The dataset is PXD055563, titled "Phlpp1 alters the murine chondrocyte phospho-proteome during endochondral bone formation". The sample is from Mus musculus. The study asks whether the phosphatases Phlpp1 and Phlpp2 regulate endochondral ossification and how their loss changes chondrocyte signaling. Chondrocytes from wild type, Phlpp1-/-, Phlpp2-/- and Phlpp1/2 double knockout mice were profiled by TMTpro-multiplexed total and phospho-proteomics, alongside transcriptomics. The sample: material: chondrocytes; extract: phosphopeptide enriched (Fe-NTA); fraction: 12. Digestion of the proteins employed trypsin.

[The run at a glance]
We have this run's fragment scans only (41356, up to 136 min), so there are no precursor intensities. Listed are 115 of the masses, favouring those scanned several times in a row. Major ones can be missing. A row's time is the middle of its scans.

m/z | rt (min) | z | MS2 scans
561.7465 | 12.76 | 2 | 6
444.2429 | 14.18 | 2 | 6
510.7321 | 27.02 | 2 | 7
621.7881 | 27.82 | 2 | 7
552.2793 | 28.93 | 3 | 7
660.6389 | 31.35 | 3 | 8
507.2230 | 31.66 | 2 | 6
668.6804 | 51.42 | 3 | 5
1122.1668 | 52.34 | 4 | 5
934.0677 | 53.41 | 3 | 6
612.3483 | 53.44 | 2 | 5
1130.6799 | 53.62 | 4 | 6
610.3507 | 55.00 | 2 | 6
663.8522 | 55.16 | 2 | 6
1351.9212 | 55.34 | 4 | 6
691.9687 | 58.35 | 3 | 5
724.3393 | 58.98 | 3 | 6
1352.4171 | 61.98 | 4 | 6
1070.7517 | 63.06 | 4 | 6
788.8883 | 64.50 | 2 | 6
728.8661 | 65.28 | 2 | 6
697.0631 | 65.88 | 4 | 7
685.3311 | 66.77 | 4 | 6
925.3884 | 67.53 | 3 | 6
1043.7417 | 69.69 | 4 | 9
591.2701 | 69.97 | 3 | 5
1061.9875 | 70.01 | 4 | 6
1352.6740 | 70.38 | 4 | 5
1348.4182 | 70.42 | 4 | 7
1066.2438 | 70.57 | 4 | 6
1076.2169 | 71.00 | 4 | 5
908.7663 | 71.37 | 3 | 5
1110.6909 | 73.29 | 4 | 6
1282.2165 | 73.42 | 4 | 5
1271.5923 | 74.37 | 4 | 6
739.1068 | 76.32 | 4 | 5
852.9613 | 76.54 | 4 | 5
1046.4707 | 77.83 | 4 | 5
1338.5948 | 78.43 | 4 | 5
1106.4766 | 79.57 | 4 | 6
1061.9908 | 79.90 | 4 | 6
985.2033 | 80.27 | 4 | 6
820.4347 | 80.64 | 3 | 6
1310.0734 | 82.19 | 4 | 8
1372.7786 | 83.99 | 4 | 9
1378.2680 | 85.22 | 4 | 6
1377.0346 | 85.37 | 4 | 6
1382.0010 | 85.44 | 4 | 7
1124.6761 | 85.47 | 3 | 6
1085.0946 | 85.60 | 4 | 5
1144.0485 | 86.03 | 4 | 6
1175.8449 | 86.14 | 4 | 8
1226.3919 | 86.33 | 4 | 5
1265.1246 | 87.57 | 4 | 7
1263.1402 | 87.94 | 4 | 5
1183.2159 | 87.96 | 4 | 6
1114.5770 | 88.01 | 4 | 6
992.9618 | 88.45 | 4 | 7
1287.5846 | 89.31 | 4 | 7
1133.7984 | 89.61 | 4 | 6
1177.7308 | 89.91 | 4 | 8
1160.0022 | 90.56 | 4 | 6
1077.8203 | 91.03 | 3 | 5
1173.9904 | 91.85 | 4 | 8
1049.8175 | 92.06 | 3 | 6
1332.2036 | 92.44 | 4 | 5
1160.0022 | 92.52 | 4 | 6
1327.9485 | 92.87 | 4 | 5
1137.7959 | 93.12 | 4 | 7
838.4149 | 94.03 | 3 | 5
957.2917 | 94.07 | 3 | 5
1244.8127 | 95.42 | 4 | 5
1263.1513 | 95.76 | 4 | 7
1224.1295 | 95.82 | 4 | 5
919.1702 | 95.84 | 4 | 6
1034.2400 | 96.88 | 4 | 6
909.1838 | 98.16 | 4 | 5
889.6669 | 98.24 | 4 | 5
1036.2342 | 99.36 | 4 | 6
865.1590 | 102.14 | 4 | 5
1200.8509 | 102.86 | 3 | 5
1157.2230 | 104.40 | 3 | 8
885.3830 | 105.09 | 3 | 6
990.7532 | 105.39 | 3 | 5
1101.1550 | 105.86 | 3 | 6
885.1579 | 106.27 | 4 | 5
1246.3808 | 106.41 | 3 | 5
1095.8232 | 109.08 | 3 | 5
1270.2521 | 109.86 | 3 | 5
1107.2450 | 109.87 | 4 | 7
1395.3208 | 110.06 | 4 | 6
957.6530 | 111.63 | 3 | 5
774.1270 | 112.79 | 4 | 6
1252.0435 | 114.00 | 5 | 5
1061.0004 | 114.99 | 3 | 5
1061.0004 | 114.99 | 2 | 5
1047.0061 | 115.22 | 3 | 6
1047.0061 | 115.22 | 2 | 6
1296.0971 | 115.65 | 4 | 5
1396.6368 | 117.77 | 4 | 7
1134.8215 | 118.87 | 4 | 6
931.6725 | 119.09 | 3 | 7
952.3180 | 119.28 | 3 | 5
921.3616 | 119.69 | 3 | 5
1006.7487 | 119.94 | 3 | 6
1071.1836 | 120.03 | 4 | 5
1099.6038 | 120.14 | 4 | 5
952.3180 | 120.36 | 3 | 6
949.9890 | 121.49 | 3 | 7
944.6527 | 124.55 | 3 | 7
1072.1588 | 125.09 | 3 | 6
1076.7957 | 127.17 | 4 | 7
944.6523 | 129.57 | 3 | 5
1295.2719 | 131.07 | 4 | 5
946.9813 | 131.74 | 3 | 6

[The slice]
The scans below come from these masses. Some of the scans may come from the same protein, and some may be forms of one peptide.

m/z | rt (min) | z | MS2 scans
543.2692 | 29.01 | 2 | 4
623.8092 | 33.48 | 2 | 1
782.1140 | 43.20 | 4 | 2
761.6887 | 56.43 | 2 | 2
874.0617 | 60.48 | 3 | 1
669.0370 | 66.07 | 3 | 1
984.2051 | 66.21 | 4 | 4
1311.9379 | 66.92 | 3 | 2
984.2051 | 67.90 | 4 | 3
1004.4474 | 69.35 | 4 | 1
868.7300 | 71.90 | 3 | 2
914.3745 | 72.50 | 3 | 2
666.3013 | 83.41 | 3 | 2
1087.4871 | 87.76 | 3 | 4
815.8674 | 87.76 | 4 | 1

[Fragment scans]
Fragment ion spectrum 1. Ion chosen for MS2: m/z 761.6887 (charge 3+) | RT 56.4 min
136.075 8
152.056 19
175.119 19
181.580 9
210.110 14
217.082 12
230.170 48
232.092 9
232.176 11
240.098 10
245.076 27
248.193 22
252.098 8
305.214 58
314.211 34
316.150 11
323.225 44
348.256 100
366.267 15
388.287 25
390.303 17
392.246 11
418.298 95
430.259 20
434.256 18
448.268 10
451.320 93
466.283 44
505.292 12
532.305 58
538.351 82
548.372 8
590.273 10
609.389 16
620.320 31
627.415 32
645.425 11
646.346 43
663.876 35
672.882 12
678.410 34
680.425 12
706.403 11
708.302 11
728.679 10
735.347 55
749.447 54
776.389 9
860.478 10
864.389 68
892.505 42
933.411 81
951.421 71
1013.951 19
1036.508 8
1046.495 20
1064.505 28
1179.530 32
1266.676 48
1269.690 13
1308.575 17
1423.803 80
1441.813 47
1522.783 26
What each peak is:
m/z 451.320: y1 +K[TMTpro]
m/z 538.351: y2 +S
m/z 609.389: y3 +A
m/z 776.389: y4 +S[Phospho]
m/z 434.256: b1 +[TMTpro]-E
m/z 505.292: b2 +A
m/z 620.320: b3 +D
m/z 735.347: b4 +D
m/z 864.389: b5 +E
m/z 951.421: b6 +S
m/z 1064.505: b7 +L
m/z 1179.530: b8 +D
m/z 1308.575: b9 +E
m/z 678.410: y4-H3PO4
m/z 749.447: y5-H3PO4
m/z 933.411: b6-H2O
m/z 1046.495: b7-H2O
m/z 1036.508: a7
m/z 316.150: int. SLD
m/z 305.214: intact tag
Peptide matches:
#1 [TMTpro]-EADDESLDEQAS[Phospho]ASK[TMTpro] (near certain)
Source protein: Cdc42 effector protein 4 (Cdc42ep4, Q9JM96)

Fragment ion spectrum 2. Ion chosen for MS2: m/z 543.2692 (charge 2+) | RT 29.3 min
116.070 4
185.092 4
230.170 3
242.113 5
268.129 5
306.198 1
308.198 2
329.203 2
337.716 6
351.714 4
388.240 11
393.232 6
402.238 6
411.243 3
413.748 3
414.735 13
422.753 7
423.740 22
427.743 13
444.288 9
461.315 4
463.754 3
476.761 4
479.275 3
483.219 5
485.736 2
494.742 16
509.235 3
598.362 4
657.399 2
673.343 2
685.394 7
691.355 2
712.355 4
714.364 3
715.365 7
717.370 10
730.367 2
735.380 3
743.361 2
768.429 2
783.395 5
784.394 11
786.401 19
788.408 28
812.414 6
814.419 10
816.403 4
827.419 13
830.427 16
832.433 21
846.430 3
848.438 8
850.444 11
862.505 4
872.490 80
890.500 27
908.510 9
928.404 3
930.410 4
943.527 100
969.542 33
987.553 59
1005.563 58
What each peak is:
m/z 116.070: y1 +P
m/z 461.315: b1 +[TMTpro]-R
m/z 351.714: b4++ +PGS
m/z 402.238: b5++ +T
m/z 485.736: b6++ +S[Phospho]
m/z 185.092: y2-H3PO4
m/z 598.362: b3-NH3
m/z 685.394: b4-NH3
m/z 393.232: b5-H2O++
m/z 872.490: b6-H3PO4
Peptide matches:
#1 [TMTpro]-RPGSTS[Phospho]P (very likely)
#2 [TMTpro]-RPGST[Phospho]SP (long shot)
Source protein: MHC class II transactivator (Ciita, P79621) (or a close relative)

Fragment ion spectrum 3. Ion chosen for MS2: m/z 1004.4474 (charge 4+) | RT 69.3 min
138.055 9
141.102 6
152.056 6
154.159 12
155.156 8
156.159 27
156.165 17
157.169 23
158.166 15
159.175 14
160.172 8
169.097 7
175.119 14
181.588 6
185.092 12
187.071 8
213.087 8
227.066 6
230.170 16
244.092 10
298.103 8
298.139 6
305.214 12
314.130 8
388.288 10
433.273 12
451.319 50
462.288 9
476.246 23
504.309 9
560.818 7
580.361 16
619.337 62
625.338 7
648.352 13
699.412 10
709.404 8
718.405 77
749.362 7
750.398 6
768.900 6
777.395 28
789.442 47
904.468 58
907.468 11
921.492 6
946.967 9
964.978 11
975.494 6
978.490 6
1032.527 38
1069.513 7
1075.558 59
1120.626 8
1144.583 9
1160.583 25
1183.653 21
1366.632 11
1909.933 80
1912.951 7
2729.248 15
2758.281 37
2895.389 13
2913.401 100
What each peak is:
m/z 451.319: y1 +K[TMTpro]
m/z 580.361: y2 +E
m/z 709.404: y3 +E
m/z 433.273: b1 +[TMTpro]-Q
m/z 504.309: b2 +A
m/z 619.337: b3 +D
m/z 718.405: b4 +V
m/z 789.442: b5 +A
m/z 904.468: b6 +D
m/z 1032.527: b7 +Q
m/z 1160.583: b8 +Q
m/z 907.468: y5-H3PO4
m/z 1075.558: y7-H3PO4
m/z 298.139: int. PAE
m/z 305.214: intact tag
Peptide matches:
#1 [TMTpro]-QADVADQQTTELPAENGETENQS[Phospho]PAS[Phospho]EEEK[TMTpro] picked at isotope +1 (toss-up)
#2 [TMTpro]-QADVADQQTT[Phospho]ELPAENGETENQSPAS[Phospho]EEEK[TMTpro] picked at isotope +1 (long shot)
#3 [TMTpro]-QADVADQQT[Phospho]TELPAENGETENQSPAS[Phospho]EEEK[TMTpro] picked at isotope +1 (long shot)
#4 [TMTpro]-QADVADQQTTELPAENGET[Phospho]ENQSPAS[Phospho]EEEK[TMTpro] picked at isotope +1 (long shot)
Source protein: Non-histone chromosomal protein HMG-14 (Hmgn1, P18608)

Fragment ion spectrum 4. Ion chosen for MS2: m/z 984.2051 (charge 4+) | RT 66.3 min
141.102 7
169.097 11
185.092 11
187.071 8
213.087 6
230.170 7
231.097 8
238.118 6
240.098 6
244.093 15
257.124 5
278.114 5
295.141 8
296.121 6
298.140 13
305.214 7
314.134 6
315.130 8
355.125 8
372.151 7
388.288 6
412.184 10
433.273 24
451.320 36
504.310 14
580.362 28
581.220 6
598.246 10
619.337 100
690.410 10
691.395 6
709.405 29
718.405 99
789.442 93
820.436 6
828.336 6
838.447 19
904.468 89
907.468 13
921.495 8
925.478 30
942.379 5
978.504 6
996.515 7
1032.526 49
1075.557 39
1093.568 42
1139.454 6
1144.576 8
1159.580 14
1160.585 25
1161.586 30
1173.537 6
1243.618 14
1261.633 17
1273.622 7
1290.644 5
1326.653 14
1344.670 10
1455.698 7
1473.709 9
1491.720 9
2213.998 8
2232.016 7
What each peak is:
m/z 451.320: y1 +K[TMTpro]
m/z 580.362: y2 +E
m/z 709.405: y3 +E
m/z 838.447: y4 +E
m/z 925.478: y5 +S
m/z 996.515: y6 +A
m/z 1093.568: y7 +P
m/z 433.273: b1 +[TMTpro]-Q
m/z 504.310: b2 +A
m/z 619.337: b3 +D
m/z 718.405: b4 +V
m/z 789.442: b5 +A
m/z 904.468: b6 +D
m/z 1032.526: b7 +Q
m/z 1160.585: b8 +Q
m/z 1261.633: b9 +T
m/z 1491.720: b11 +TE
m/z 691.395: y3-H2O
m/z 820.436: y4-H2O
m/z 907.468: y5-H2O
m/z 978.504: y6-H2O
m/z 1075.557: y7-H2O
m/z 1290.644: y9-H3PO4
m/z 2232.016: y18-H3PO4
m/z 1243.618: b9-H2O
m/z 1344.670: b10-H2O
m/z 1473.709: b11-H2O
m/z 690.410: a4
m/z 141.102: int. PA-CO
m/z 169.097: int. PA
m/z 187.071: int. AD
m/z 213.087: int. TE-H2O
m/z 231.097: int. TE
m/z 244.093: int. DQ
m/z 257.124: int. QQ
m/z 298.140: int. PAE
m/z 315.130: int. ADQ
m/z 372.151: int. DQQ
m/z 412.184: int. PAEN
m/z 598.246: int. PAENGE
m/z 305.214: intact tag
m/z 1161.586: b8 M+1
Peptide matches:
#1 [TMTpro]-QADVADQQTTELPAENGETENQS[Phospho]PASEEEK[TMTpro] (very likely)
Source protein: Non-histone chromosomal protein HMG-14 (Hmgn1, P18608)

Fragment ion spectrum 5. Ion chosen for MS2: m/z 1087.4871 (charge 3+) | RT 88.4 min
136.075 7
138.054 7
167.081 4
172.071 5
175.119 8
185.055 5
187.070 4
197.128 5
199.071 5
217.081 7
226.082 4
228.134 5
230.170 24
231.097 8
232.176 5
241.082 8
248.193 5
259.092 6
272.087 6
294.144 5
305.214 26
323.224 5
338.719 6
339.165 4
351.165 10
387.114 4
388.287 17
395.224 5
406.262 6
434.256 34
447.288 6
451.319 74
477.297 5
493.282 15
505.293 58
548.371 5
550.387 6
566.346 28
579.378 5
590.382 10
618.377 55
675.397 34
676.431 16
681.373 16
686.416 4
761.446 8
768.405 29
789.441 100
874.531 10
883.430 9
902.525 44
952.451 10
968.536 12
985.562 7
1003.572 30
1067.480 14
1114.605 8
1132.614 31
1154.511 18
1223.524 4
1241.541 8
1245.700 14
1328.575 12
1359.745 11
What each peak is:
m/z 451.319: y1 +K[TMTpro]
m/z 566.346: y2 +D
m/z 681.373: y3 +D
m/z 768.405: y4 +S
m/z 883.430: y5 +D
m/z 434.256: b1 +[TMTpro]-E
m/z 505.293: b2 +A
m/z 618.377: b3 +L
m/z 675.397: b4 +G
m/z 789.441: b5 +N
m/z 902.525: b6 +L
m/z 1003.572: b7 +T
m/z 1132.614: b8 +E
m/z 1245.700: b9 +L
m/z 1359.745: b10 +N
m/z 952.451: y6-H3PO4
m/z 1067.480: y7-H3PO4
m/z 1154.511: y8-H3PO4
m/z 1241.541: y9-H3PO4
m/z 1328.575: y10-H3PO4
m/z 985.562: b7-H2O
m/z 1114.605: b8-H2O
m/z 406.262: a1
m/z 477.297: a2
m/z 590.382: a3
m/z 761.446: a5
m/z 874.531: a6
m/z 172.071: int. GN
m/z 187.070: int. GE
m/z 199.071: int. ES-H2O
m/z 217.081: int. ES
m/z 228.134: int. NL
m/z 231.097: int. TE
m/z 305.214: intact tag
Peptide matches:
#1 [TMTpro]-EALGNLTELNSSDGESSSDS[Phospho]DSDDK[TMTpro] (very likely)
Source protein: Small ribosomal subunit protein mS39 (Ptcd3, Q14C51)

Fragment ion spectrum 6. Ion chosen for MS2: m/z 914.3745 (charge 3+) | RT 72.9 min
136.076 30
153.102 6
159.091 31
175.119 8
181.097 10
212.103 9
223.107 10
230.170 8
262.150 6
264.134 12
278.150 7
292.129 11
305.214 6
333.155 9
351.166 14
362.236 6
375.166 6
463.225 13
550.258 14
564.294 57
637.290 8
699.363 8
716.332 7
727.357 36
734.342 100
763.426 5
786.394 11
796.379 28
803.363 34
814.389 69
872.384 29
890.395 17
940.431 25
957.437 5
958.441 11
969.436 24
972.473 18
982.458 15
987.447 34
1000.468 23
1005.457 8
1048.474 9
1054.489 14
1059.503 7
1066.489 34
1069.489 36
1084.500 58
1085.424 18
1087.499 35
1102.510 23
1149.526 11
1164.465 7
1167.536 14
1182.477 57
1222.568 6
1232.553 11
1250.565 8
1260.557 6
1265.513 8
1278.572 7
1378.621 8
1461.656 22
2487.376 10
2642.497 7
What each peak is:
m/z 175.119: y1 +R
m/z 262.150: y2 +S
m/z 463.225: y4 +SN
m/z 550.258: y5 +S
m/z 637.290: y6 +S
m/z 734.342: y7 +P
m/z 1085.424: y10 +PSS[Phospho]
m/z 1182.477: y11 +P
m/z 362.236: b1 +[TMTpro]-G
m/z 564.294: b3 +SD
m/z 727.357: b4 +Y
m/z 814.389: b5 +S
m/z 1000.468: b6 +W
m/z 1087.499: b7 +S
m/z 1250.565: b8 +Y
m/z 1378.621: b9 +Q
m/z 716.332: y7-H2O
m/z 803.363: y8-H3PO4
m/z 890.395: y9-H3PO4
m/z 987.447: y10-H3PO4
m/z 1084.500: y11-H3PO4
m/z 1164.465: y11-H2O
m/z 1265.513: y12-H3PO4
m/z 796.379: b5-H2O
m/z 982.458: b6-H2O
m/z 1069.489: b7-H2O
m/z 1232.553: b8-H2O
m/z 1461.656: b10-H3PO4
m/z 699.363: a4
m/z 786.394: a5
m/z 972.473: a6
m/z 1059.503: a7
m/z 1222.568: a8
m/z 264.134: int. YQ-CO
m/z 292.129: int. YQ
m/z 136.076: Imm-Y
m/z 159.091: Imm-W
m/z 305.214: intact tag
Peptide matches:
#1 [TMTpro]-GSDYSWSYQT[Phospho]PPSS[Phospho]PSSSNSR (near certain)
Source protein: MTSS I-BAR domain containing 2 (Mtss2, F7D291)

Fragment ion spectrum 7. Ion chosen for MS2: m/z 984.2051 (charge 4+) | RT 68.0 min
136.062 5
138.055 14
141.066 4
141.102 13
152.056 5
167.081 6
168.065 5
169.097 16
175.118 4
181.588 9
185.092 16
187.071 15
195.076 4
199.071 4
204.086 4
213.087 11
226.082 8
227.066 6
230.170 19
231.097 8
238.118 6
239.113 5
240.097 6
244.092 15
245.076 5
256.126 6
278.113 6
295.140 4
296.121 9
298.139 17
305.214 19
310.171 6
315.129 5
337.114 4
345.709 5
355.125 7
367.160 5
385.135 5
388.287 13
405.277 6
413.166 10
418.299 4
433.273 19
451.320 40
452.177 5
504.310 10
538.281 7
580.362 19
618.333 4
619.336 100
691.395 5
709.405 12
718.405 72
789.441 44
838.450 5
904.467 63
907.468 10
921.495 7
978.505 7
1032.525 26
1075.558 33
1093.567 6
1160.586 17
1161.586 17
The same precursor as scan 4, but 2 min later. A modification may sit on another residue here, which would move the fragments between the two sites. Recurring here: scan 4's b5, b6, b7, b8, y1, y2, y3 and y4.
What each peak is:
m/z 451.320: y1 +K[TMTpro]
m/z 580.362: y2 +E
m/z 709.405: y3 +E
m/z 838.450: y4 +E
m/z 433.273: b1 +[TMTpro]-Q
m/z 504.310: b2 +A
m/z 619.336: b3 +D
m/z 718.405: b4 +V
m/z 789.441: b5 +A
m/z 904.467: b6 +D
m/z 1032.525: b7 +Q
m/z 1160.586: b8 +Q
m/z 691.395: y3-H2O
m/z 907.468: y5-H3PO4
m/z 978.505: y6-H3PO4
m/z 1075.558: y7-H3PO4
m/z 538.281: y7-H3PO4++
m/z 405.277: a1
m/z 141.102: int. PA-CO
m/z 167.081: int. SP-H2O
m/z 169.097: int. PA
m/z 185.092: int. SP
m/z 187.071: int. AD
m/z 213.087: int. TE-H2O
m/z 231.097: int. TE
m/z 244.092: int. DQ
m/z 298.139: int. PAE
m/z 315.129: int. ADQ
m/z 305.214: intact tag
m/z 1161.586: b8 M+1
Peptide matches:
#1 [TMTpro]-QADVADQQTTELPAENGETENQSPAS[Phospho]EEEK[TMTpro] (very likely)
Source protein: Non-histone chromosomal protein HMG-14 (Hmgn1, P18608)

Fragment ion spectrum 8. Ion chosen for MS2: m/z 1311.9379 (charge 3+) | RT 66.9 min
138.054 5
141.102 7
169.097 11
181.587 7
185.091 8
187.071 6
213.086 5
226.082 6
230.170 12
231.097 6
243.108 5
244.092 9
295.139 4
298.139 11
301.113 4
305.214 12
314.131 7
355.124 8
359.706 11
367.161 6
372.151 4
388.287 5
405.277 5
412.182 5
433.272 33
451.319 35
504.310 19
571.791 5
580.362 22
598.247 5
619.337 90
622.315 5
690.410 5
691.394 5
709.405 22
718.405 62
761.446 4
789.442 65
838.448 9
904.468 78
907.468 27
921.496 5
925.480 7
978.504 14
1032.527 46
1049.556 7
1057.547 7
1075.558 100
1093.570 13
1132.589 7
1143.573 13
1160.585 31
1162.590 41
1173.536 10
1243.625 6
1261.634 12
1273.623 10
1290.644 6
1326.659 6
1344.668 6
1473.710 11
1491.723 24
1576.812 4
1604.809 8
Same neutral mass as scan 4, in a different charge state. A modification may sit on another residue here, which would move the fragments between the two sites. The peaks in common include that scan's b7, b8, b9, b11, y1, y2, y3 and y4.
What each peak is:
m/z 451.319: y1 +K[TMTpro]
m/z 580.362: y2 +E
m/z 709.405: y3 +E
m/z 838.448: y4 +E
m/z 1173.536: y7 +PAS[Phospho]
m/z 433.272: b1 +[TMTpro]-Q
m/z 504.310: b2 +A
m/z 619.337: b3 +D
m/z 718.405: b4 +V
m/z 789.442: b5 +A
m/z 904.468: b6 +D
m/z 1032.527: b7 +Q
m/z 1160.585: b8 +Q
m/z 1261.634: b9 +T
m/z 1491.723: b11 +TE
m/z 1604.809: b12 +L
m/z 691.394: y3-H2O
m/z 907.468: y5-H3PO4
m/z 978.504: y6-H3PO4
m/z 1075.558: y7-H3PO4
m/z 1162.590: y8-H3PO4
m/z 1290.644: y9-H3PO4
m/z 1243.625: b9-H2O
m/z 1344.668: b10-H2O
m/z 1473.710: b11-H2O
m/z 405.277: a1
m/z 690.410: a4
m/z 761.446: a5
m/z 1132.589: a8
m/z 1576.812: a12
m/z 141.102: int. PA-CO
m/z 169.097: int. PA
m/z 185.091: int. SP
m/z 187.071: int. AD
m/z 213.086: int. TE-H2O
m/z 231.097: int. TE
m/z 243.108: int. NQ
m/z 244.092: int. DQ
m/z 298.139: int. PAE
m/z 301.113: int. ENG
m/z 372.151: int. DQQ
m/z 412.182: int. PAEN
m/z 598.247: int. PAENGE
m/z 305.214: intact tag
Peptide matches:
#1 [TMTpro]-QADVADQQTTELPAENGETENQSPAS[Phospho]EEEK[TMTpro] (very likely)
#2 [TMTpro]-QADVADQQTTELPAENGETENQS[Phospho]PASEEEK[TMTpro] (long shot)
Source protein: Non-histone chromosomal protein HMG-14 (Hmgn1, P18608)

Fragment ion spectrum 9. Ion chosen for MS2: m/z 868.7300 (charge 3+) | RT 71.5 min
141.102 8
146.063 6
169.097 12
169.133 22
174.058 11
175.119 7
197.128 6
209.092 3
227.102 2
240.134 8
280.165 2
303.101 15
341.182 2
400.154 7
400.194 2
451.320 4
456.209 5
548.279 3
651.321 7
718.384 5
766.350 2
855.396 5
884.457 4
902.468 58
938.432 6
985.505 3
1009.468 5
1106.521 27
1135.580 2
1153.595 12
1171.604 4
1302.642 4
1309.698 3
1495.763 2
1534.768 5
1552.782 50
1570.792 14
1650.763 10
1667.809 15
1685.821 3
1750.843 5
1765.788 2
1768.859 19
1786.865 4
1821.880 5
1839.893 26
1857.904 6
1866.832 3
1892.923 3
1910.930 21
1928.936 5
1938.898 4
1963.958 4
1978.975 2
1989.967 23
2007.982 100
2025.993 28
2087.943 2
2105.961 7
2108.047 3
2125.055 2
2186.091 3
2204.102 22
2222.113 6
What each peak is:
m/z 175.119: y1 +R
m/z 548.279: y5
m/z 718.384: y7 +GL
m/z 902.468: y9 +PS
m/z 1650.763: y16
m/z 1765.788: y17 +D
m/z 1866.832: y18 +T
m/z 2105.961: y21 +PAA
m/z 174.058: b1 +[Acetyl]-M
m/z 303.101: b2 +E
m/z 400.154: b3 +P
m/z 884.457: y9-H2O
m/z 985.505: y10-H3PO4
m/z 1153.595: y12-H3PO4
m/z 1309.698: y13-H3PO4
m/z 1495.763: y15-H3PO4
m/z 1552.782: y16-H3PO4
m/z 1667.809: y17-H3PO4
m/z 1768.859: y18-H3PO4
m/z 1839.893: y19-H3PO4
m/z 1910.930: y20-H3PO4
m/z 2007.982: y21-H3PO4
m/z 2087.943: y21-H2O
m/z 2204.102: y23-H3PO4
m/z 146.063: a1
m/z 141.102: int. PA-CO
m/z 169.097: int. PA
m/z 169.133: int. PV-CO
m/z 197.128: int. PV
m/z 209.092: int. EP-H2O
m/z 227.102: int. EP
m/z 240.134: int. PAA
m/z 341.182: int. PAAT
m/z 400.194: int. GGER
m/z 456.209: int. PAATD
Peptide matches:
#1 [Acetyl]-MEPVPAATDGGERPAT[Phospho]PSGLSASQR (very likely)
Source protein: Guided entry of tail-anchored proteins factor CAMLG (Camlg, P49070)

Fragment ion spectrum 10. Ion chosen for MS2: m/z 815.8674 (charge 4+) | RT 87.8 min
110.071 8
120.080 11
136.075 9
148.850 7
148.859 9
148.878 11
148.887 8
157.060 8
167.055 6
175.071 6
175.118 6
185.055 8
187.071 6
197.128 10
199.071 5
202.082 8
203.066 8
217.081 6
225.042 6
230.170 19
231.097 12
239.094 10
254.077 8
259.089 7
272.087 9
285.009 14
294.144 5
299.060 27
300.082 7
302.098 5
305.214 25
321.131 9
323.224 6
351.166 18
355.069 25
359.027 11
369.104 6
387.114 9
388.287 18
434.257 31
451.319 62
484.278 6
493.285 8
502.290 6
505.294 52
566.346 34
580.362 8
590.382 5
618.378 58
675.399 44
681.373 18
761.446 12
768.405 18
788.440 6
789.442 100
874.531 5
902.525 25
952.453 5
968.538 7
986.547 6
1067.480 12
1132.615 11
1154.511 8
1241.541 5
Same neutral mass as scan 5, at another charge. Shared peaks include scan 5's b4, b5, b6, b8, y1, y2, y3 and y4.
What each peak is:
m/z 451.319: y1 +K[TMTpro]
m/z 566.346: y2 +D
m/z 681.373: y3 +D
m/z 768.405: y4 +S
m/z 434.257: b1 +[TMTpro]-E
m/z 505.294: b2 +A
m/z 618.378: b3 +L
m/z 675.399: b4 +G
m/z 789.442: b5 +N
m/z 902.525: b6 +L
m/z 1132.615: b8 +TE
m/z 952.453: y6-H3PO4
m/z 1067.480: y7-H3PO4
m/z 1154.511: y8-H3PO4
m/z 1241.541: y9-H3PO4
m/z 986.547: b7-NH3
m/z 590.382: a3
m/z 761.446: a5
m/z 874.531: a6
m/z 157.060: int. SS-H2O
m/z 175.071: int. SS
m/z 185.055: int. SD-H2O
m/z 187.071: int. GE
m/z 199.071: int. ES-H2O
m/z 202.082: int. NS
m/z 203.066: int. SD
m/z 217.081: int. ES
m/z 231.097: int. TE
m/z 302.098: int. DGE
m/z 305.214: intact tag
Peptide matches:
#1 [TMTpro]-EALGNLTELNSSDGESSSDS[Phospho]DSDDK[TMTpro] (very likely)
#2 [TMTpro]-EALGNLTELNSSDGESSS[Phospho]DSDSDDK[TMTpro] (long shot)
Source protein: Small ribosomal subunit protein mS39 (Ptcd3, Q14C51)

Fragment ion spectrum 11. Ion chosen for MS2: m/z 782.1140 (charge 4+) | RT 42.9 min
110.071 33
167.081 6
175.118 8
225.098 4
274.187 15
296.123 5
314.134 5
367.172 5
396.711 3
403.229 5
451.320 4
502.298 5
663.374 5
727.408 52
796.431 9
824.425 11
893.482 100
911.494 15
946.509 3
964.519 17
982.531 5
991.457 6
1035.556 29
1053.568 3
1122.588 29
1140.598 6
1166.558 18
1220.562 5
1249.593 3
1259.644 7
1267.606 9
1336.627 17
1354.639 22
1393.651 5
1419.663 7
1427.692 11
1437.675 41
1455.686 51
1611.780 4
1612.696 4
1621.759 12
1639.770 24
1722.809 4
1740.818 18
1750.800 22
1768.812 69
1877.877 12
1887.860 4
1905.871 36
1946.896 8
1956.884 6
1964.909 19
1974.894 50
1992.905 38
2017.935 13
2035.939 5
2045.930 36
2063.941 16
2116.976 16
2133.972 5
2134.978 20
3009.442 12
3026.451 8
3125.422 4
What each peak is:
m/z 175.118: y1 +R
m/z 274.187: y2 +V
m/z 403.229: y3 +E
m/z 502.298: y4 +V
m/z 727.408: y6 +PQ
m/z 991.457: y8 +PS[Phospho]
m/z 1220.562: y11 +SAA
m/z 663.374: b3 +[TMTpro]-SRD
m/z 396.711: b4++ +E
m/z 1166.558: b8
m/z 1267.606: b9 +T
m/z 1354.639: b10 +S
m/z 1455.686: b11 +T
m/z 1639.770: b13 +PS
m/z 1768.812: b14 +E
m/z 1905.871: b15 +H
m/z 1992.905: b16 +S
m/z 2063.941: b17 +A
m/z 2134.978: b18 +A
m/z 796.431: y7-H3PO4
m/z 893.482: y8-H3PO4
m/z 964.519: y9-H3PO4
m/z 1035.556: y10-H3PO4
m/z 1122.588: y11-H3PO4
m/z 1259.644: y12-H3PO4
m/z 1249.593: b9-H2O
m/z 1336.627: b10-H2O
m/z 1437.675: b11-H2O
m/z 1621.759: b13-H2O
m/z 1750.800: b14-H2O
m/z 1887.860: b15-H2O
m/z 1974.894: b16-H2O
m/z 2045.930: b17-H2O
m/z 2116.976: b18-H2O
m/z 1427.692: a11
m/z 1611.780: a13
m/z 1740.818: a14
m/z 1877.877: a15
m/z 1964.909: a16
m/z 2035.939: a17
m/z 3125.422: parent
m/z 225.098: int. HS
m/z 296.123: int. PSE-H2O
m/z 314.134: int. PSE
m/z 367.172: int. HSAA
m/z 110.071: Imm-H
Peptide matches:
#1 [TMTpro]-SRDESASETSTPSEHSAAPS[Phospho]PQVEVR (near certain)
Source protein: Unconventional myosin-XVIIIa (Myo18a, Q9JMH9)

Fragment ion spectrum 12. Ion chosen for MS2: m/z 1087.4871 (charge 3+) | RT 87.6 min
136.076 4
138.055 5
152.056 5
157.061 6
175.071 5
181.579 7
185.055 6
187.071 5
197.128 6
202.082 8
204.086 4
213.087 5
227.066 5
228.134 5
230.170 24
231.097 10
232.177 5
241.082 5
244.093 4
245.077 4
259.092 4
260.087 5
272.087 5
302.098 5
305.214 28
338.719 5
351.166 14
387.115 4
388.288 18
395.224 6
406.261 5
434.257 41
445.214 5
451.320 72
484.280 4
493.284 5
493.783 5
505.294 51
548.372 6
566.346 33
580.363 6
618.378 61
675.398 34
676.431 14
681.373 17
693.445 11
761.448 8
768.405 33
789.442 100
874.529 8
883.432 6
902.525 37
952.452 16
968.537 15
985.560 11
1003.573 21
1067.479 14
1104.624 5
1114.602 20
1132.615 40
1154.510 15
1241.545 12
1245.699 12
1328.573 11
The same precursor as scan 5. Shared peaks include that scan's b7, b8, b9, y1, y2, y3, y4 and y5.
What each peak is:
m/z 451.320: y1 +K[TMTpro]
m/z 566.346: y2 +D
m/z 681.373: y3 +D
m/z 768.405: y4 +S
m/z 883.432: y5 +D
m/z 434.257: b1 +[TMTpro]-E
m/z 505.294: b2 +A
m/z 618.378: b3 +L
m/z 675.398: b4 +G
m/z 789.442: b5 +N
m/z 902.525: b6 +L
m/z 1003.573: b7 +T
m/z 1132.615: b8 +E
m/z 1245.699: b9 +L
m/z 952.452: y6-H3PO4
m/z 1067.479: y7-H3PO4
m/z 1154.510: y8-H3PO4
m/z 1241.545: y9-H3PO4
m/z 1328.573: y10-H3PO4
m/z 985.560: b7-H2O
m/z 1114.602: b8-H2O
m/z 406.261: a1
m/z 761.448: a5
m/z 874.529: a6
m/z 1104.624: a8
m/z 157.061: int. SS-H2O
m/z 175.071: int. SS
m/z 187.071: int. GE
m/z 202.082: int. NS
m/z 213.087: int. TE-H2O
m/z 228.134: int. NL
m/z 231.097: int. TE
m/z 260.087: int. SDG
m/z 302.098: int. DGE
m/z 305.214: intact tag
Peptide matches:
#1 [TMTpro]-EALGNLTELNSSDGESSSDS[Phospho]DSDDK[TMTpro] (near certain)
Source protein: Small ribosomal subunit protein mS39 (Ptcd3, Q14C51)

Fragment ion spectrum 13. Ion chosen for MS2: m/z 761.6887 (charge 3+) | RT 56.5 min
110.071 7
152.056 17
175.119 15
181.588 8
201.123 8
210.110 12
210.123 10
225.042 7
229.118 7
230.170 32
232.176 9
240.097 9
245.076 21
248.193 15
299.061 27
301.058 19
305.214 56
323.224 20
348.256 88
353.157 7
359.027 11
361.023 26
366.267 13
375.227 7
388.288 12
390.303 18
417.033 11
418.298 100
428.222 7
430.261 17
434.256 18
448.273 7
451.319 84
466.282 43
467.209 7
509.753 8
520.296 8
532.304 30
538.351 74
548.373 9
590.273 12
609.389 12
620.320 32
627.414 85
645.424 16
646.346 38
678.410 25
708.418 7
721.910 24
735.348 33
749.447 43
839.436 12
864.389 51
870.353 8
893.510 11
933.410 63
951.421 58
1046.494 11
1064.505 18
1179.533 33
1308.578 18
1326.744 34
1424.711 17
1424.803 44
Same precursor as scan 1 and at about the same time. Shared peaks include scan 1's b5, b6, b7, b8, b9, y1, y2 and y3.
What each peak is:
m/z 451.319: y1 +K[TMTpro]
m/z 538.351: y2 +S
m/z 609.389: y3 +A
m/z 434.256: b1 +[TMTpro]-E
m/z 620.320: b3 +AD
m/z 735.348: b4 +D
m/z 864.389: b5 +E
m/z 951.421: b6 +S
m/z 1064.505: b7 +L
m/z 1179.533: b8 +D
m/z 1308.578: b9 +E
m/z 678.410: y4-H3PO4
m/z 749.447: y5-H3PO4
m/z 375.227: y5-H3PO4++
m/z 933.410: b6-H2O
m/z 1046.494: b7-H2O
m/z 305.214: intact tag
Peptide matches:
#1 [TMTpro]-EADDESLDEQAS[Phospho]ASK[TMTpro] (near certain)
Source protein: Cdc42 effector protein 4 (Cdc42ep4, Q9JM96)

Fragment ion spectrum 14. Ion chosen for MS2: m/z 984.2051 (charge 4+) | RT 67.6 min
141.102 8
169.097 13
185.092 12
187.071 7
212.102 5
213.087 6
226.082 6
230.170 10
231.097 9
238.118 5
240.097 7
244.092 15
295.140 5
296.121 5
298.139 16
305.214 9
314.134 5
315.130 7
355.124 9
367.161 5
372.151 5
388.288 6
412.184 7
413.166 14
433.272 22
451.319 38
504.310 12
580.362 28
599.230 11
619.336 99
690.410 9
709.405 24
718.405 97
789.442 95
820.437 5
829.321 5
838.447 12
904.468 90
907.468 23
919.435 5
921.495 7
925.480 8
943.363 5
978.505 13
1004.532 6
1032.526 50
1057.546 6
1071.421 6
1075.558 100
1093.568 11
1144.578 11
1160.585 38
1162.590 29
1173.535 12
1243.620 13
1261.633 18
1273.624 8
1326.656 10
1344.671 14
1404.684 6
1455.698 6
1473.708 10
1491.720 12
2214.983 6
The same precursor as scan 4. A modification may sit on another residue here, which would move the fragments between the two sites. The peaks in common include scan 4's b7, b8, b9, b11, y1, y2, y3 and y4.
What each peak is:
m/z 451.319: y1 +K[TMTpro]
m/z 580.362: y2 +E
m/z 709.405: y3 +E
m/z 838.447: y4 +E
m/z 1173.535: y7 +PAS[Phospho]
m/z 433.272: b1 +[TMTpro]-Q
m/z 504.310: b2 +A
m/z 619.336: b3 +D
m/z 718.405: b4 +V
m/z 789.442: b5 +A
m/z 904.468: b6 +D
m/z 1032.526: b7 +Q
m/z 1160.585: b8 +Q
m/z 1261.633: b9 +T
m/z 1491.720: b11 +TE
m/z 820.437: y4-H2O
m/z 907.468: y5-H3PO4
m/z 978.505: y6-H3PO4
m/z 1075.558: y7-H3PO4
m/z 1162.590: y8-H3PO4
m/z 1404.684: y10-H3PO4
m/z 1243.620: b9-H2O
m/z 1344.671: b10-H2O
m/z 1473.708: b11-H2O
m/z 690.410: a4
m/z 1004.532: a7
m/z 141.102: int. PA-CO
m/z 169.097: int. PA
m/z 185.092: int. SP
m/z 187.071: int. AD
m/z 213.087: int. TE-H2O
m/z 231.097: int. TE
m/z 244.092: int. DQ
m/z 298.139: int. PAE
m/z 315.130: int. ADQ
m/z 372.151: int. DQQ
m/z 412.184: int. PAEN
m/z 305.214: intact tag
Peptide matches:
#1 [TMTpro]-QADVADQQTTELPAENGETENQSPAS[Phospho]EEEK[TMTpro] (near certain)
Source protein: Non-histone chromosomal protein HMG-14 (Hmgn1, P18608)

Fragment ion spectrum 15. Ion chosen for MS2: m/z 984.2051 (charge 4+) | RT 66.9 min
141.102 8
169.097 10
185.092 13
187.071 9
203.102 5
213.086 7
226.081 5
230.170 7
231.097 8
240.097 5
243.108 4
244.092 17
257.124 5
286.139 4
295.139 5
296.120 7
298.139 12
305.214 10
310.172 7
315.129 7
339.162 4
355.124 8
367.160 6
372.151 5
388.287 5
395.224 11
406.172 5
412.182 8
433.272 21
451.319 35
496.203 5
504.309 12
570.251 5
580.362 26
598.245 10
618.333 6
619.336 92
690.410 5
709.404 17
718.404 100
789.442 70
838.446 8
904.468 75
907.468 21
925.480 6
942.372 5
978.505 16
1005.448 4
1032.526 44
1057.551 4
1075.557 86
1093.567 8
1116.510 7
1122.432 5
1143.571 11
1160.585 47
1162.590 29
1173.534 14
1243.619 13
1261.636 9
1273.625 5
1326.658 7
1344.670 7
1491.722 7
Same precursor as scan 4. A modification may sit on another residue here, which would move the fragments between the two sites. The peaks in common include scan 4's b7, b8, b9, b11, y1, y2, y3 and y4.
What each peak is:
m/z 451.319: y1 +K[TMTpro]
m/z 580.362: y2 +E
m/z 709.404: y3 +E
m/z 838.446: y4 +E
m/z 1005.448: y5 +S[Phospho]
m/z 1173.534: y7 +PA
m/z 433.272: b1 +[TMTpro]-Q
m/z 504.309: b2 +A
m/z 619.336: b3 +D
m/z 718.404: b4 +V
m/z 789.442: b5 +A
m/z 904.468: b6 +D
m/z 1032.526: b7 +Q
m/z 1160.585: b8 +Q
m/z 1261.636: b9 +T
m/z 1491.722: b11 +TE
m/z 907.468: y5-H3PO4
m/z 978.505: y6-H3PO4
m/z 1075.557: y7-H3PO4
m/z 1162.590: y8-H3PO4
m/z 1116.510: y18-H3PO4++
m/z 1243.619: b9-H2O
m/z 1344.670: b10-H2O
m/z 690.410: a4
m/z 141.102: int. PA-CO
m/z 169.097: int. PA
m/z 185.092: int. SP
m/z 187.071: int. AD
m/z 203.102: int. TT
m/z 213.086: int. TE-H2O
m/z 231.097: int. TE
m/z 243.108: int. NQ
m/z 244.092: int. DQ
m/z 257.124: int. QQ
m/z 286.139: int. ADV
m/z 298.139: int. PAE
m/z 315.129: int. ADQ
m/z 372.151: int. DQQ
m/z 412.182: int. PAEN
m/z 598.245: int. PAENGE
m/z 305.214: intact tag
Peptide matches:
#1 [TMTpro]-QADVADQQTTELPAENGETENQSPAS[Phospho]EEEK[TMTpro] (near certain)
Source protein: Non-histone chromosomal protein HMG-14 (Hmgn1, P18608)

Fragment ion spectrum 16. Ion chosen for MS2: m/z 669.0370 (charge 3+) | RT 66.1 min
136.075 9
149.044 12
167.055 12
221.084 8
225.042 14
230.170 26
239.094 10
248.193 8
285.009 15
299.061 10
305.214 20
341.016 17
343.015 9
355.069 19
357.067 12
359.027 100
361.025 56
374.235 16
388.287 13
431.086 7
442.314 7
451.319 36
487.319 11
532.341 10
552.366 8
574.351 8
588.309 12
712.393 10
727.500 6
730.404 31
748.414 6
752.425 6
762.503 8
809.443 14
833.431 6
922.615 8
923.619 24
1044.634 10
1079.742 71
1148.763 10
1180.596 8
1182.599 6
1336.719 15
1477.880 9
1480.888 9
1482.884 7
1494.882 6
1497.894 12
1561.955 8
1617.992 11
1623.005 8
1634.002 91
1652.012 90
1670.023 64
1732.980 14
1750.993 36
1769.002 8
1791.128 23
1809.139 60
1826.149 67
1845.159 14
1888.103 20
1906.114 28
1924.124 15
What each peak is:
m/z 451.319: y1 +K[TMTpro]
m/z 442.314: y2++ +K[TMTpro]
m/z 1079.742: y4 +PV
m/z 1148.763: y5-H3PO4
m/z 487.319: b2-H3PO4
m/z 574.351: b3-H3PO4
m/z 305.214: intact tag
Peptide matches:
#1 [TMTpro]-S[Phospho]LSSS[Phospho]PVK[TMTpro]K[TMTpro] (toss-up)
#2 [TMTpro]-SLS[Phospho]SS[Phospho]PVK[TMTpro]K[TMTpro] (long shot)
#3 [TMTpro]-SLSS[Phospho]S[Phospho]PVK[TMTpro]K[TMTpro] (long shot)
#4 [TMTpro]-S[Phospho]LSS[Phospho]SPVK[TMTpro]K[TMTpro] (long shot)
Source protein: Cdc42 effector protein 4 (Cdc42ep4, Q9JM96)

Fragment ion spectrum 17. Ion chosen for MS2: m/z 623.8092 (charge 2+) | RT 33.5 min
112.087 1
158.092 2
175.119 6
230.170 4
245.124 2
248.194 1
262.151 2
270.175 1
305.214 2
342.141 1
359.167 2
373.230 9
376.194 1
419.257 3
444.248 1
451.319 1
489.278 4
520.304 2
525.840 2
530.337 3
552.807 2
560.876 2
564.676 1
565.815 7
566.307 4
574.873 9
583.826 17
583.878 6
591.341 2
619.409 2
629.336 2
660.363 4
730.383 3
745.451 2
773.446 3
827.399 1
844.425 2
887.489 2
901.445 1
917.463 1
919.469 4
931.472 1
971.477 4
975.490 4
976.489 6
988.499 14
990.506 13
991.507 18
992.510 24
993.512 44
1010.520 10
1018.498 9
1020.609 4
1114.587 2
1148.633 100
What each peak is:
m/z 175.119: y1 +R
m/z 262.151: y2 +S
m/z 376.194: y3 +N
m/z 489.278: y4 +L
m/z 419.257: b1 +[TMTpro]-N
m/z 520.304: b2 +T
m/z 591.341: b3 +A
m/z 158.092: y1-NH3
m/z 245.124: y2-NH3
m/z 359.167: y3-NH3
m/z 629.336: y6-H3PO4
m/z 730.383: y7-H3PO4
m/z 660.363: b4-H3PO4
m/z 773.446: b5-H3PO4
m/z 887.489: b6-H3PO4
m/z 112.087: Imm-R-NH3
m/z 305.214: intact tag
Peptide matches:
#1 [TMTpro]-NTAS[Phospho]LNSR (very likely)
Source protein: Krev interaction trapped protein 1 (Krit1, Q6S5J6)

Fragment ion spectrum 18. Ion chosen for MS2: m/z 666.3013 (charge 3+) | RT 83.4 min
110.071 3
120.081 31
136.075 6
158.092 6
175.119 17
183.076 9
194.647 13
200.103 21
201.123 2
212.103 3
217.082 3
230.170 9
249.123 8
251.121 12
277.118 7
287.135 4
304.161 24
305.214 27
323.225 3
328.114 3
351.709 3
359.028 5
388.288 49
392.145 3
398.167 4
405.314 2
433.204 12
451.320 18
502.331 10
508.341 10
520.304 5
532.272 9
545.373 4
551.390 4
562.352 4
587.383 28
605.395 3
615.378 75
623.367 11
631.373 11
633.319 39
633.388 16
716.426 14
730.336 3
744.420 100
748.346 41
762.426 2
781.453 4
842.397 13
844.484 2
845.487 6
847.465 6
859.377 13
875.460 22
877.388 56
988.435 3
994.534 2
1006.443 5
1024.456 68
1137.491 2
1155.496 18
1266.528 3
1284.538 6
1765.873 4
What each peak is:
m/z 175.119: y1 +R
m/z 304.161: y2 +E
m/z 433.204: y3 +E
m/z 532.272: y4 +V
m/z 633.319: y5 +T
m/z 748.346: y6 +D
m/z 877.388: y7 +E
m/z 1024.456: y8 +F
m/z 1155.496: y9 +M
m/z 1284.538: y10 +E
m/z 842.397: b4
m/z 158.092: y1-NH3
m/z 287.135: y2-NH3
m/z 730.336: y6-H2O
m/z 859.377: y7-H2O
m/z 1006.443: y8-H2O
m/z 1137.491: y9-H2O
m/z 1266.528: y10-H2O
m/z 183.076: b2-H3PO4
m/z 615.378: b3-H3PO4
m/z 744.420: b4-H3PO4
m/z 875.460: b5-H3PO4
m/z 201.123: int. TV
m/z 217.082: int. DT
m/z 249.123: int. FE-CO
m/z 277.118: int. FE
m/z 392.145: int. FED
m/z 562.352: int. K[TMTpro]E
m/z 120.081: Imm-F
m/z 305.214: intact tag
Peptide matches:
#1 [Acetyl]-AS[Phospho]K[TMTpro]EMFEDTVEER (near certain)
Source protein: Histone-binding protein RBBP7 (Rbbp7, Q60973)

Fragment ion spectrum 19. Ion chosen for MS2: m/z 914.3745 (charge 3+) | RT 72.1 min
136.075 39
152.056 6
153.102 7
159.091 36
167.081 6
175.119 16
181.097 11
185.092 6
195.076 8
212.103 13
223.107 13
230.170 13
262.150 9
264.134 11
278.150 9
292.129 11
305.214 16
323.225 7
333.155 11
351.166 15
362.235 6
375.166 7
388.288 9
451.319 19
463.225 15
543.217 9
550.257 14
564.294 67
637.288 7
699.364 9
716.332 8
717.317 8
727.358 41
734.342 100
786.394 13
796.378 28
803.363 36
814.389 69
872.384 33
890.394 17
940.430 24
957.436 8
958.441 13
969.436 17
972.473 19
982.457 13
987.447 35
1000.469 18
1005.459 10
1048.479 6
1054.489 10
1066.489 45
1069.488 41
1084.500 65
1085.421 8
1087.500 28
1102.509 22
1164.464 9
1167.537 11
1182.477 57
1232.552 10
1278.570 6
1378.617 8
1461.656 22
The same precursor as scan 6. Shared peaks include scan 6's y1, y2, y4, y5, y6, y7, y10 and y11.
What each peak is:
m/z 175.119: y1 +R
m/z 262.150: y2 +S
m/z 463.225: y4 +SN
m/z 550.257: y5 +S
m/z 637.288: y6 +S
m/z 734.342: y7 +P
m/z 1085.421: y10 +PSS[Phospho]
m/z 543.217: y10++
m/z 1182.477: y11 +P
m/z 362.235: b1 +[TMTpro]-G
m/z 564.294: b3 +SD
m/z 727.358: b4 +Y
m/z 814.389: b5 +S
m/z 1000.469: b6 +W
m/z 1087.500: b7 +S
m/z 1378.617: b9 +YQ
m/z 716.332: y7-H2O
m/z 717.317: y7-NH3
m/z 803.363: y8-H3PO4
m/z 890.394: y9-H3PO4
m/z 987.447: y10-H3PO4
m/z 1084.500: y11-H3PO4
m/z 1164.464: y11-H2O
m/z 796.378: b5-H2O
m/z 982.457: b6-H2O
m/z 1069.488: b7-H2O
m/z 1232.552: b8-H2O
m/z 1461.656: b10-H3PO4
m/z 699.364: a4
m/z 786.394: a5
m/z 972.473: a6
m/z 167.081: int. PS-H2O
m/z 185.092: int. PS
m/z 264.134: int. YQ-CO
m/z 292.129: int. YQ
m/z 136.075: Imm-Y
m/z 159.091: Imm-W
m/z 305.214: intact tag
Peptide matches:
#1 [TMTpro]-GSDYSWSYQT[Phospho]PPSS[Phospho]PSSSNSR (very likely)
Source protein: MTSS I-BAR domain containing 2 (Mtss2, F7D291)

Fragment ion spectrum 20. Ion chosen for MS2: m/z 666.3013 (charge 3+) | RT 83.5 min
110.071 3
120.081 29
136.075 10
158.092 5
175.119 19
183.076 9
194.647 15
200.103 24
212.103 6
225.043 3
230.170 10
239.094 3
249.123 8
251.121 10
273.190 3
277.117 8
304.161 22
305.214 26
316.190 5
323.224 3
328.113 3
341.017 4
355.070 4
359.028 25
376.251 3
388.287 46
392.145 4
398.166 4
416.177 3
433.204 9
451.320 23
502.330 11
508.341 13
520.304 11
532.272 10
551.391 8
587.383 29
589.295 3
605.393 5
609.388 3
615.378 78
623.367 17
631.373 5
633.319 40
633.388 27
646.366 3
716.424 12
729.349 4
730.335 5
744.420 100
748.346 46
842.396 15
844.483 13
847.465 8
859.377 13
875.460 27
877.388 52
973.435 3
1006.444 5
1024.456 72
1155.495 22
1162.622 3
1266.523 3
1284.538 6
The same precursor as scan 18 and at about the same time. The peaks in common include that scan's y3, y4, y5, y6, y7, y8, y9 and y10.
What each peak is:
m/z 175.119: y1 +R
m/z 304.161: y2 +E
m/z 433.204: y3 +E
m/z 532.272: y4 +V
m/z 633.319: y5 +T
m/z 748.346: y6 +D
m/z 877.388: y7 +E
m/z 1024.456: y8 +F
m/z 1155.495: y9 +M
m/z 1284.538: y10 +E
m/z 842.396: b4
m/z 973.435: b5 +M
m/z 158.092: y1-NH3
m/z 416.177: y3-NH3
m/z 730.335: y6-H2O
m/z 859.377: y7-H2O
m/z 1006.444: y8-H2O
m/z 1266.523: y10-H2O
m/z 183.076: b2-H3PO4
m/z 615.378: b3-H3PO4
m/z 744.420: b4-H3PO4
m/z 875.460: b5-H3PO4
m/z 249.123: int. FE-CO
m/z 277.117: int. FE
m/z 392.145: int. FED
m/z 729.349: int. S[Phospho]K[TMTpro]E
m/z 120.081: Imm-F
m/z 305.214: intact tag
Peptide matches:
#1 [Acetyl]-AS[Phospho]K[TMTpro]EMFEDTVEER (near certain)
Source protein: Histone-binding protein RBBP7 (Rbbp7, Q60973)

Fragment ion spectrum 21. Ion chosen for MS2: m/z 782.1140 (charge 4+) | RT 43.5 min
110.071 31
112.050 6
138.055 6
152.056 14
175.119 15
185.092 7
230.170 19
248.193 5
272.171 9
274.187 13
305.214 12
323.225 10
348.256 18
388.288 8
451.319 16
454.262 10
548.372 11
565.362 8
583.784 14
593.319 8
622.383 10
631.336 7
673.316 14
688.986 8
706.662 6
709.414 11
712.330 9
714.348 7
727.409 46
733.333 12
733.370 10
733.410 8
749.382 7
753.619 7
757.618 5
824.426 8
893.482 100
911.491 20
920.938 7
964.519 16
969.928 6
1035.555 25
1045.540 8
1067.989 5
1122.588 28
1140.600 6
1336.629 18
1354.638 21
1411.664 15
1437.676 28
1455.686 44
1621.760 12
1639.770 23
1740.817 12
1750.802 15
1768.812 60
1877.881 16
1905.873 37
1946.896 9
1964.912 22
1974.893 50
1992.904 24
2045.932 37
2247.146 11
The same precursor as scan 11. Shared peaks include that scan's b11, b13, b14, b15, b16, y1, y2 and y6.
What each peak is:
m/z 175.119: y1 +R
m/z 274.187: y2 +V
m/z 727.409: y6
m/z 583.784: b8++
m/z 1354.638: b10 +TS
m/z 1455.686: b11 +T
m/z 1639.770: b13 +PS
m/z 1768.812: b14 +E
m/z 1905.873: b15 +H
m/z 1992.904: b16 +S
m/z 1067.989: b18++ +AA
m/z 712.330: b18+++
m/z 893.482: y8-H3PO4
m/z 964.519: y9-H3PO4
m/z 1035.555: y10-H3PO4
m/z 1122.588: y11-H3PO4
m/z 1336.629: b10-H2O
m/z 1437.676: b11-H2O
m/z 1621.760: b13-H2O
m/z 1750.802: b14-H2O
m/z 1974.893: b16-H2O
m/z 2045.932: b17-H2O
m/z 1740.817: a14
m/z 1877.881: a15
m/z 1964.912: a16
m/z 757.618: parent-H3PO4++++
m/z 185.092: int. PS
m/z 110.071: Imm-H
m/z 305.214: intact tag
Peptide matches:
#1 [TMTpro]-SRDESASETSTPSEHSAAPS[Phospho]PQVEVR (very likely)
Source protein: Unconventional myosin-XVIIIa (Myo18a, Q9JMH9)

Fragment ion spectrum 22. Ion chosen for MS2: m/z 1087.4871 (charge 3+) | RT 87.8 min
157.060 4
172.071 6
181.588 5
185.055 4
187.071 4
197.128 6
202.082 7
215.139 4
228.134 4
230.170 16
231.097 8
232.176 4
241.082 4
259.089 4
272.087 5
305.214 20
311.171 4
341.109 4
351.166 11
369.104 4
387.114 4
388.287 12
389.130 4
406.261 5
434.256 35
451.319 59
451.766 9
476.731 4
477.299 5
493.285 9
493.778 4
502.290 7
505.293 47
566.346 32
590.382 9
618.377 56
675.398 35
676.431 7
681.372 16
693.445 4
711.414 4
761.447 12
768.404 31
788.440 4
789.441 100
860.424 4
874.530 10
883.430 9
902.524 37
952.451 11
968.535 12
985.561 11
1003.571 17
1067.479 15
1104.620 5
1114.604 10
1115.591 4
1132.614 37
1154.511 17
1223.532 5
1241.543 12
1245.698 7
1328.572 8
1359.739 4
Same precursor as scan 5. Recurring here: scan 5's b8, b9, b10, y1, y2, y3, y4 and y5.
What each peak is:
m/z 451.319: y1 +K[TMTpro]
m/z 566.346: y2 +D
m/z 681.372: y3 +D
m/z 768.404: y4 +S
m/z 883.430: y5 +D
m/z 434.256: b1 +[TMTpro]-E
m/z 505.293: b2 +A
m/z 618.377: b3 +L
m/z 675.398: b4 +G
m/z 789.441: b5 +N
m/z 902.524: b6 +L
m/z 1003.571: b7 +T
m/z 1132.614: b8 +E
m/z 1245.698: b9 +L
m/z 1359.739: b10 +N
m/z 952.451: y6-H3PO4
m/z 476.731: y6-H3PO4++
m/z 1067.479: y7-H3PO4
m/z 1154.511: y8-H3PO4
m/z 1241.543: y9-H3PO4
m/z 1328.572: y10-H3PO4
m/z 985.561: b7-H2O
m/z 1114.604: b8-H2O
m/z 1115.591: b8-NH3
m/z 406.261: a1
m/z 477.299: a2
m/z 590.382: a3
m/z 761.447: a5
m/z 874.530: a6
m/z 1104.620: a8
m/z 172.071: int. GN
m/z 187.071: int. GE
m/z 197.128: int. LT-H2O
m/z 202.082: int. NS
m/z 215.139: int. LT
m/z 228.134: int. NL
m/z 231.097: int. TE
m/z 389.130: int. SDGE
m/z 305.214: intact tag
Peptide matches:
#1 [TMTpro]-EALGNLTELNSSDGESSSDS[Phospho]DSDDK[TMTpro] (near certain)
Source protein: Small ribosomal subunit protein mS39 (Ptcd3, Q14C51)

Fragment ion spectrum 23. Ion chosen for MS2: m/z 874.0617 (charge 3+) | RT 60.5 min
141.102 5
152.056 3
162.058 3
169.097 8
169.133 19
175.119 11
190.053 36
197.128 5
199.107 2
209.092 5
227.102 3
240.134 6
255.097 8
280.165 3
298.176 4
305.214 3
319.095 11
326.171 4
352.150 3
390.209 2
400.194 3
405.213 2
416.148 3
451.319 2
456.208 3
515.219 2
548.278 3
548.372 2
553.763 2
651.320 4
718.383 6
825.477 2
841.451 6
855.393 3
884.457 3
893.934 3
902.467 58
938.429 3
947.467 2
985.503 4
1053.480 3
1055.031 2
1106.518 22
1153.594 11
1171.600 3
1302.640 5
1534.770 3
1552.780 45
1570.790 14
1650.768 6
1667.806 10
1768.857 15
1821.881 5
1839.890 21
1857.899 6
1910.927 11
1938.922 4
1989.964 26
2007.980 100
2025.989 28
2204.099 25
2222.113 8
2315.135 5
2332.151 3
Compared with scan 9, this peptide measures about 16.00 Da heavier. Shared peaks include scan 9's y1, y5, y7, y9 and y16. Shifted by that mass: scan 9's b1 to 190.053, b2 to 319.095, b3 to 416.148.
What each peak is:
m/z 175.119: y1 +R
m/z 390.209: y3 +SQ
m/z 548.278: y5 +SA
m/z 718.383: y7 +GL
m/z 902.467: y9 +PS
m/z 1650.768: y16
m/z 1053.480: y21++
m/z 190.053: b1 +[Acetyl]-M[Oxidation]
m/z 319.095: b2 +E
m/z 416.148: b3 +P
m/z 515.219: b4 +V
m/z 855.393: b8
m/z 884.457: y9-H2O
m/z 985.503: y10-H3PO4
m/z 1153.594: y12-H3PO4
m/z 1552.780: y16-H3PO4
m/z 1667.806: y17-H3PO4
m/z 1768.857: y18-H3PO4
m/z 1839.890: y19-H3PO4
m/z 1910.927: y20-H3PO4
m/z 2007.980: y21-H3PO4
m/z 2204.099: y23-H3PO4
m/z 255.097: b2-CH4SO
m/z 352.150: b3-CH4SO
m/z 162.058: a1
m/z 141.102: int. PA-CO
m/z 169.097: int. PA
m/z 169.133: int. PV-CO
m/z 197.128: int. PV
m/z 199.107: int. EP-CO
m/z 209.092: int. EP-H2O
m/z 227.102: int. EP
m/z 240.134: int. PAA
m/z 326.171: int. EPV
m/z 400.194: int. GGER
m/z 456.208: int. PAATD
Peptide matches:
#1 [Acetyl]-M[Oxidation]EPVPAATDGGERPAT[Phospho]PSGLSASQR (near certain)
Source protein: Guided entry of tail-anchored proteins factor CAMLG (Camlg, P49070)

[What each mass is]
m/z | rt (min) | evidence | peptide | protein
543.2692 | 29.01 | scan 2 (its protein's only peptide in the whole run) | [TMTpro]-RPGSTS[Phospho]P (site uncertain) | Ciita (or a close relative) (rests on one peptide)
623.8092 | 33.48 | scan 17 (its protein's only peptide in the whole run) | [TMTpro]-NTAS[Phospho]LNSR | Krit1 (rests on one peptide)
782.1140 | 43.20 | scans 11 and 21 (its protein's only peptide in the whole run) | [TMTpro]-SRDESASETSTPSEHSAAPS[Phospho]PQVEVR | Myo18a (rests on one peptide)
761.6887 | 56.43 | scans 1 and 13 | [TMTpro]-EADDESLDEQAS[Phospho]ASK[TMTpro] | Cdc42ep4
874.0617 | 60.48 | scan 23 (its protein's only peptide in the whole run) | [Acetyl]-M[Oxidation]EPVPAATDGGERPAT[Phospho]PSGLSASQR | Camlg (rests on one peptide)
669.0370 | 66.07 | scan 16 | [TMTpro]-S[Phospho]LSSS[Phospho]PVK[TMTpro]K[TMTpro] (site uncertain) | Cdc42ep4
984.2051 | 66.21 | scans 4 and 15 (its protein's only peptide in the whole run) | [TMTpro]-QADVADQQTTELPAENGETENQSPAS[Phospho]EEEK[TMTpro] | Hmgn1 (rests on one peptide)
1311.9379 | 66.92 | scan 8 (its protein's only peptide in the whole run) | [TMTpro]-QADVADQQTTELPAENGETENQSPAS[Phospho]EEEK[TMTpro] (site uncertain) | Hmgn1 (rests on one peptide)
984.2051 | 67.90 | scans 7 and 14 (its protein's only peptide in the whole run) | [TMTpro]-QADVADQQTTELPAENGETENQSPAS[Phospho]EEEK[TMTpro] | Hmgn1 (rests on one peptide)
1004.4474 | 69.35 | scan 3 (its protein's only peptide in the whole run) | [TMTpro]-QADVADQQTTELPAENGETENQS[Phospho]PAS[Phospho]EEEK[TMTpro] picked at isotope +1 (site uncertain) | Hmgn1 (rests on one peptide)
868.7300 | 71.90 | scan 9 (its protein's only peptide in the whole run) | [Acetyl]-MEPVPAATDGGERPAT[Phospho]PSGLSASQR | Camlg (rests on one peptide)
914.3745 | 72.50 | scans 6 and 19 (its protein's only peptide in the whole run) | [TMTpro]-GSDYSWSYQT[Phospho]PPSS[Phospho]PSSSNSR | Mtss2 (rests on one peptide)
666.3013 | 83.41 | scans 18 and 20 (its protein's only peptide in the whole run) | [Acetyl]-AS[Phospho]K[TMTpro]EMFEDTVEER | Rbbp7 (rests on one peptide)
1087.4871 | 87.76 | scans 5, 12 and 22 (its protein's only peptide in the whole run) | [TMTpro]-EALGNLTELNSSDGESSSDS[Phospho]DSDDK[TMTpro] | Ptcd3 (rests on one peptide)
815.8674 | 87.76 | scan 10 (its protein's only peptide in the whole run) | [TMTpro]-EALGNLTELNSSDGESSSDS[Phospho]DSDDK[TMTpro] (site uncertain) | Ptcd3 (rests on one peptide)

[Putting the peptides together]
- Scans 1, 13 and 16: 2 peptides of Cdc42 effector protein 4 (Cdc42ep4, Q9JM96). These scans cover residues 59-73 and 136-144 of its 349 residues.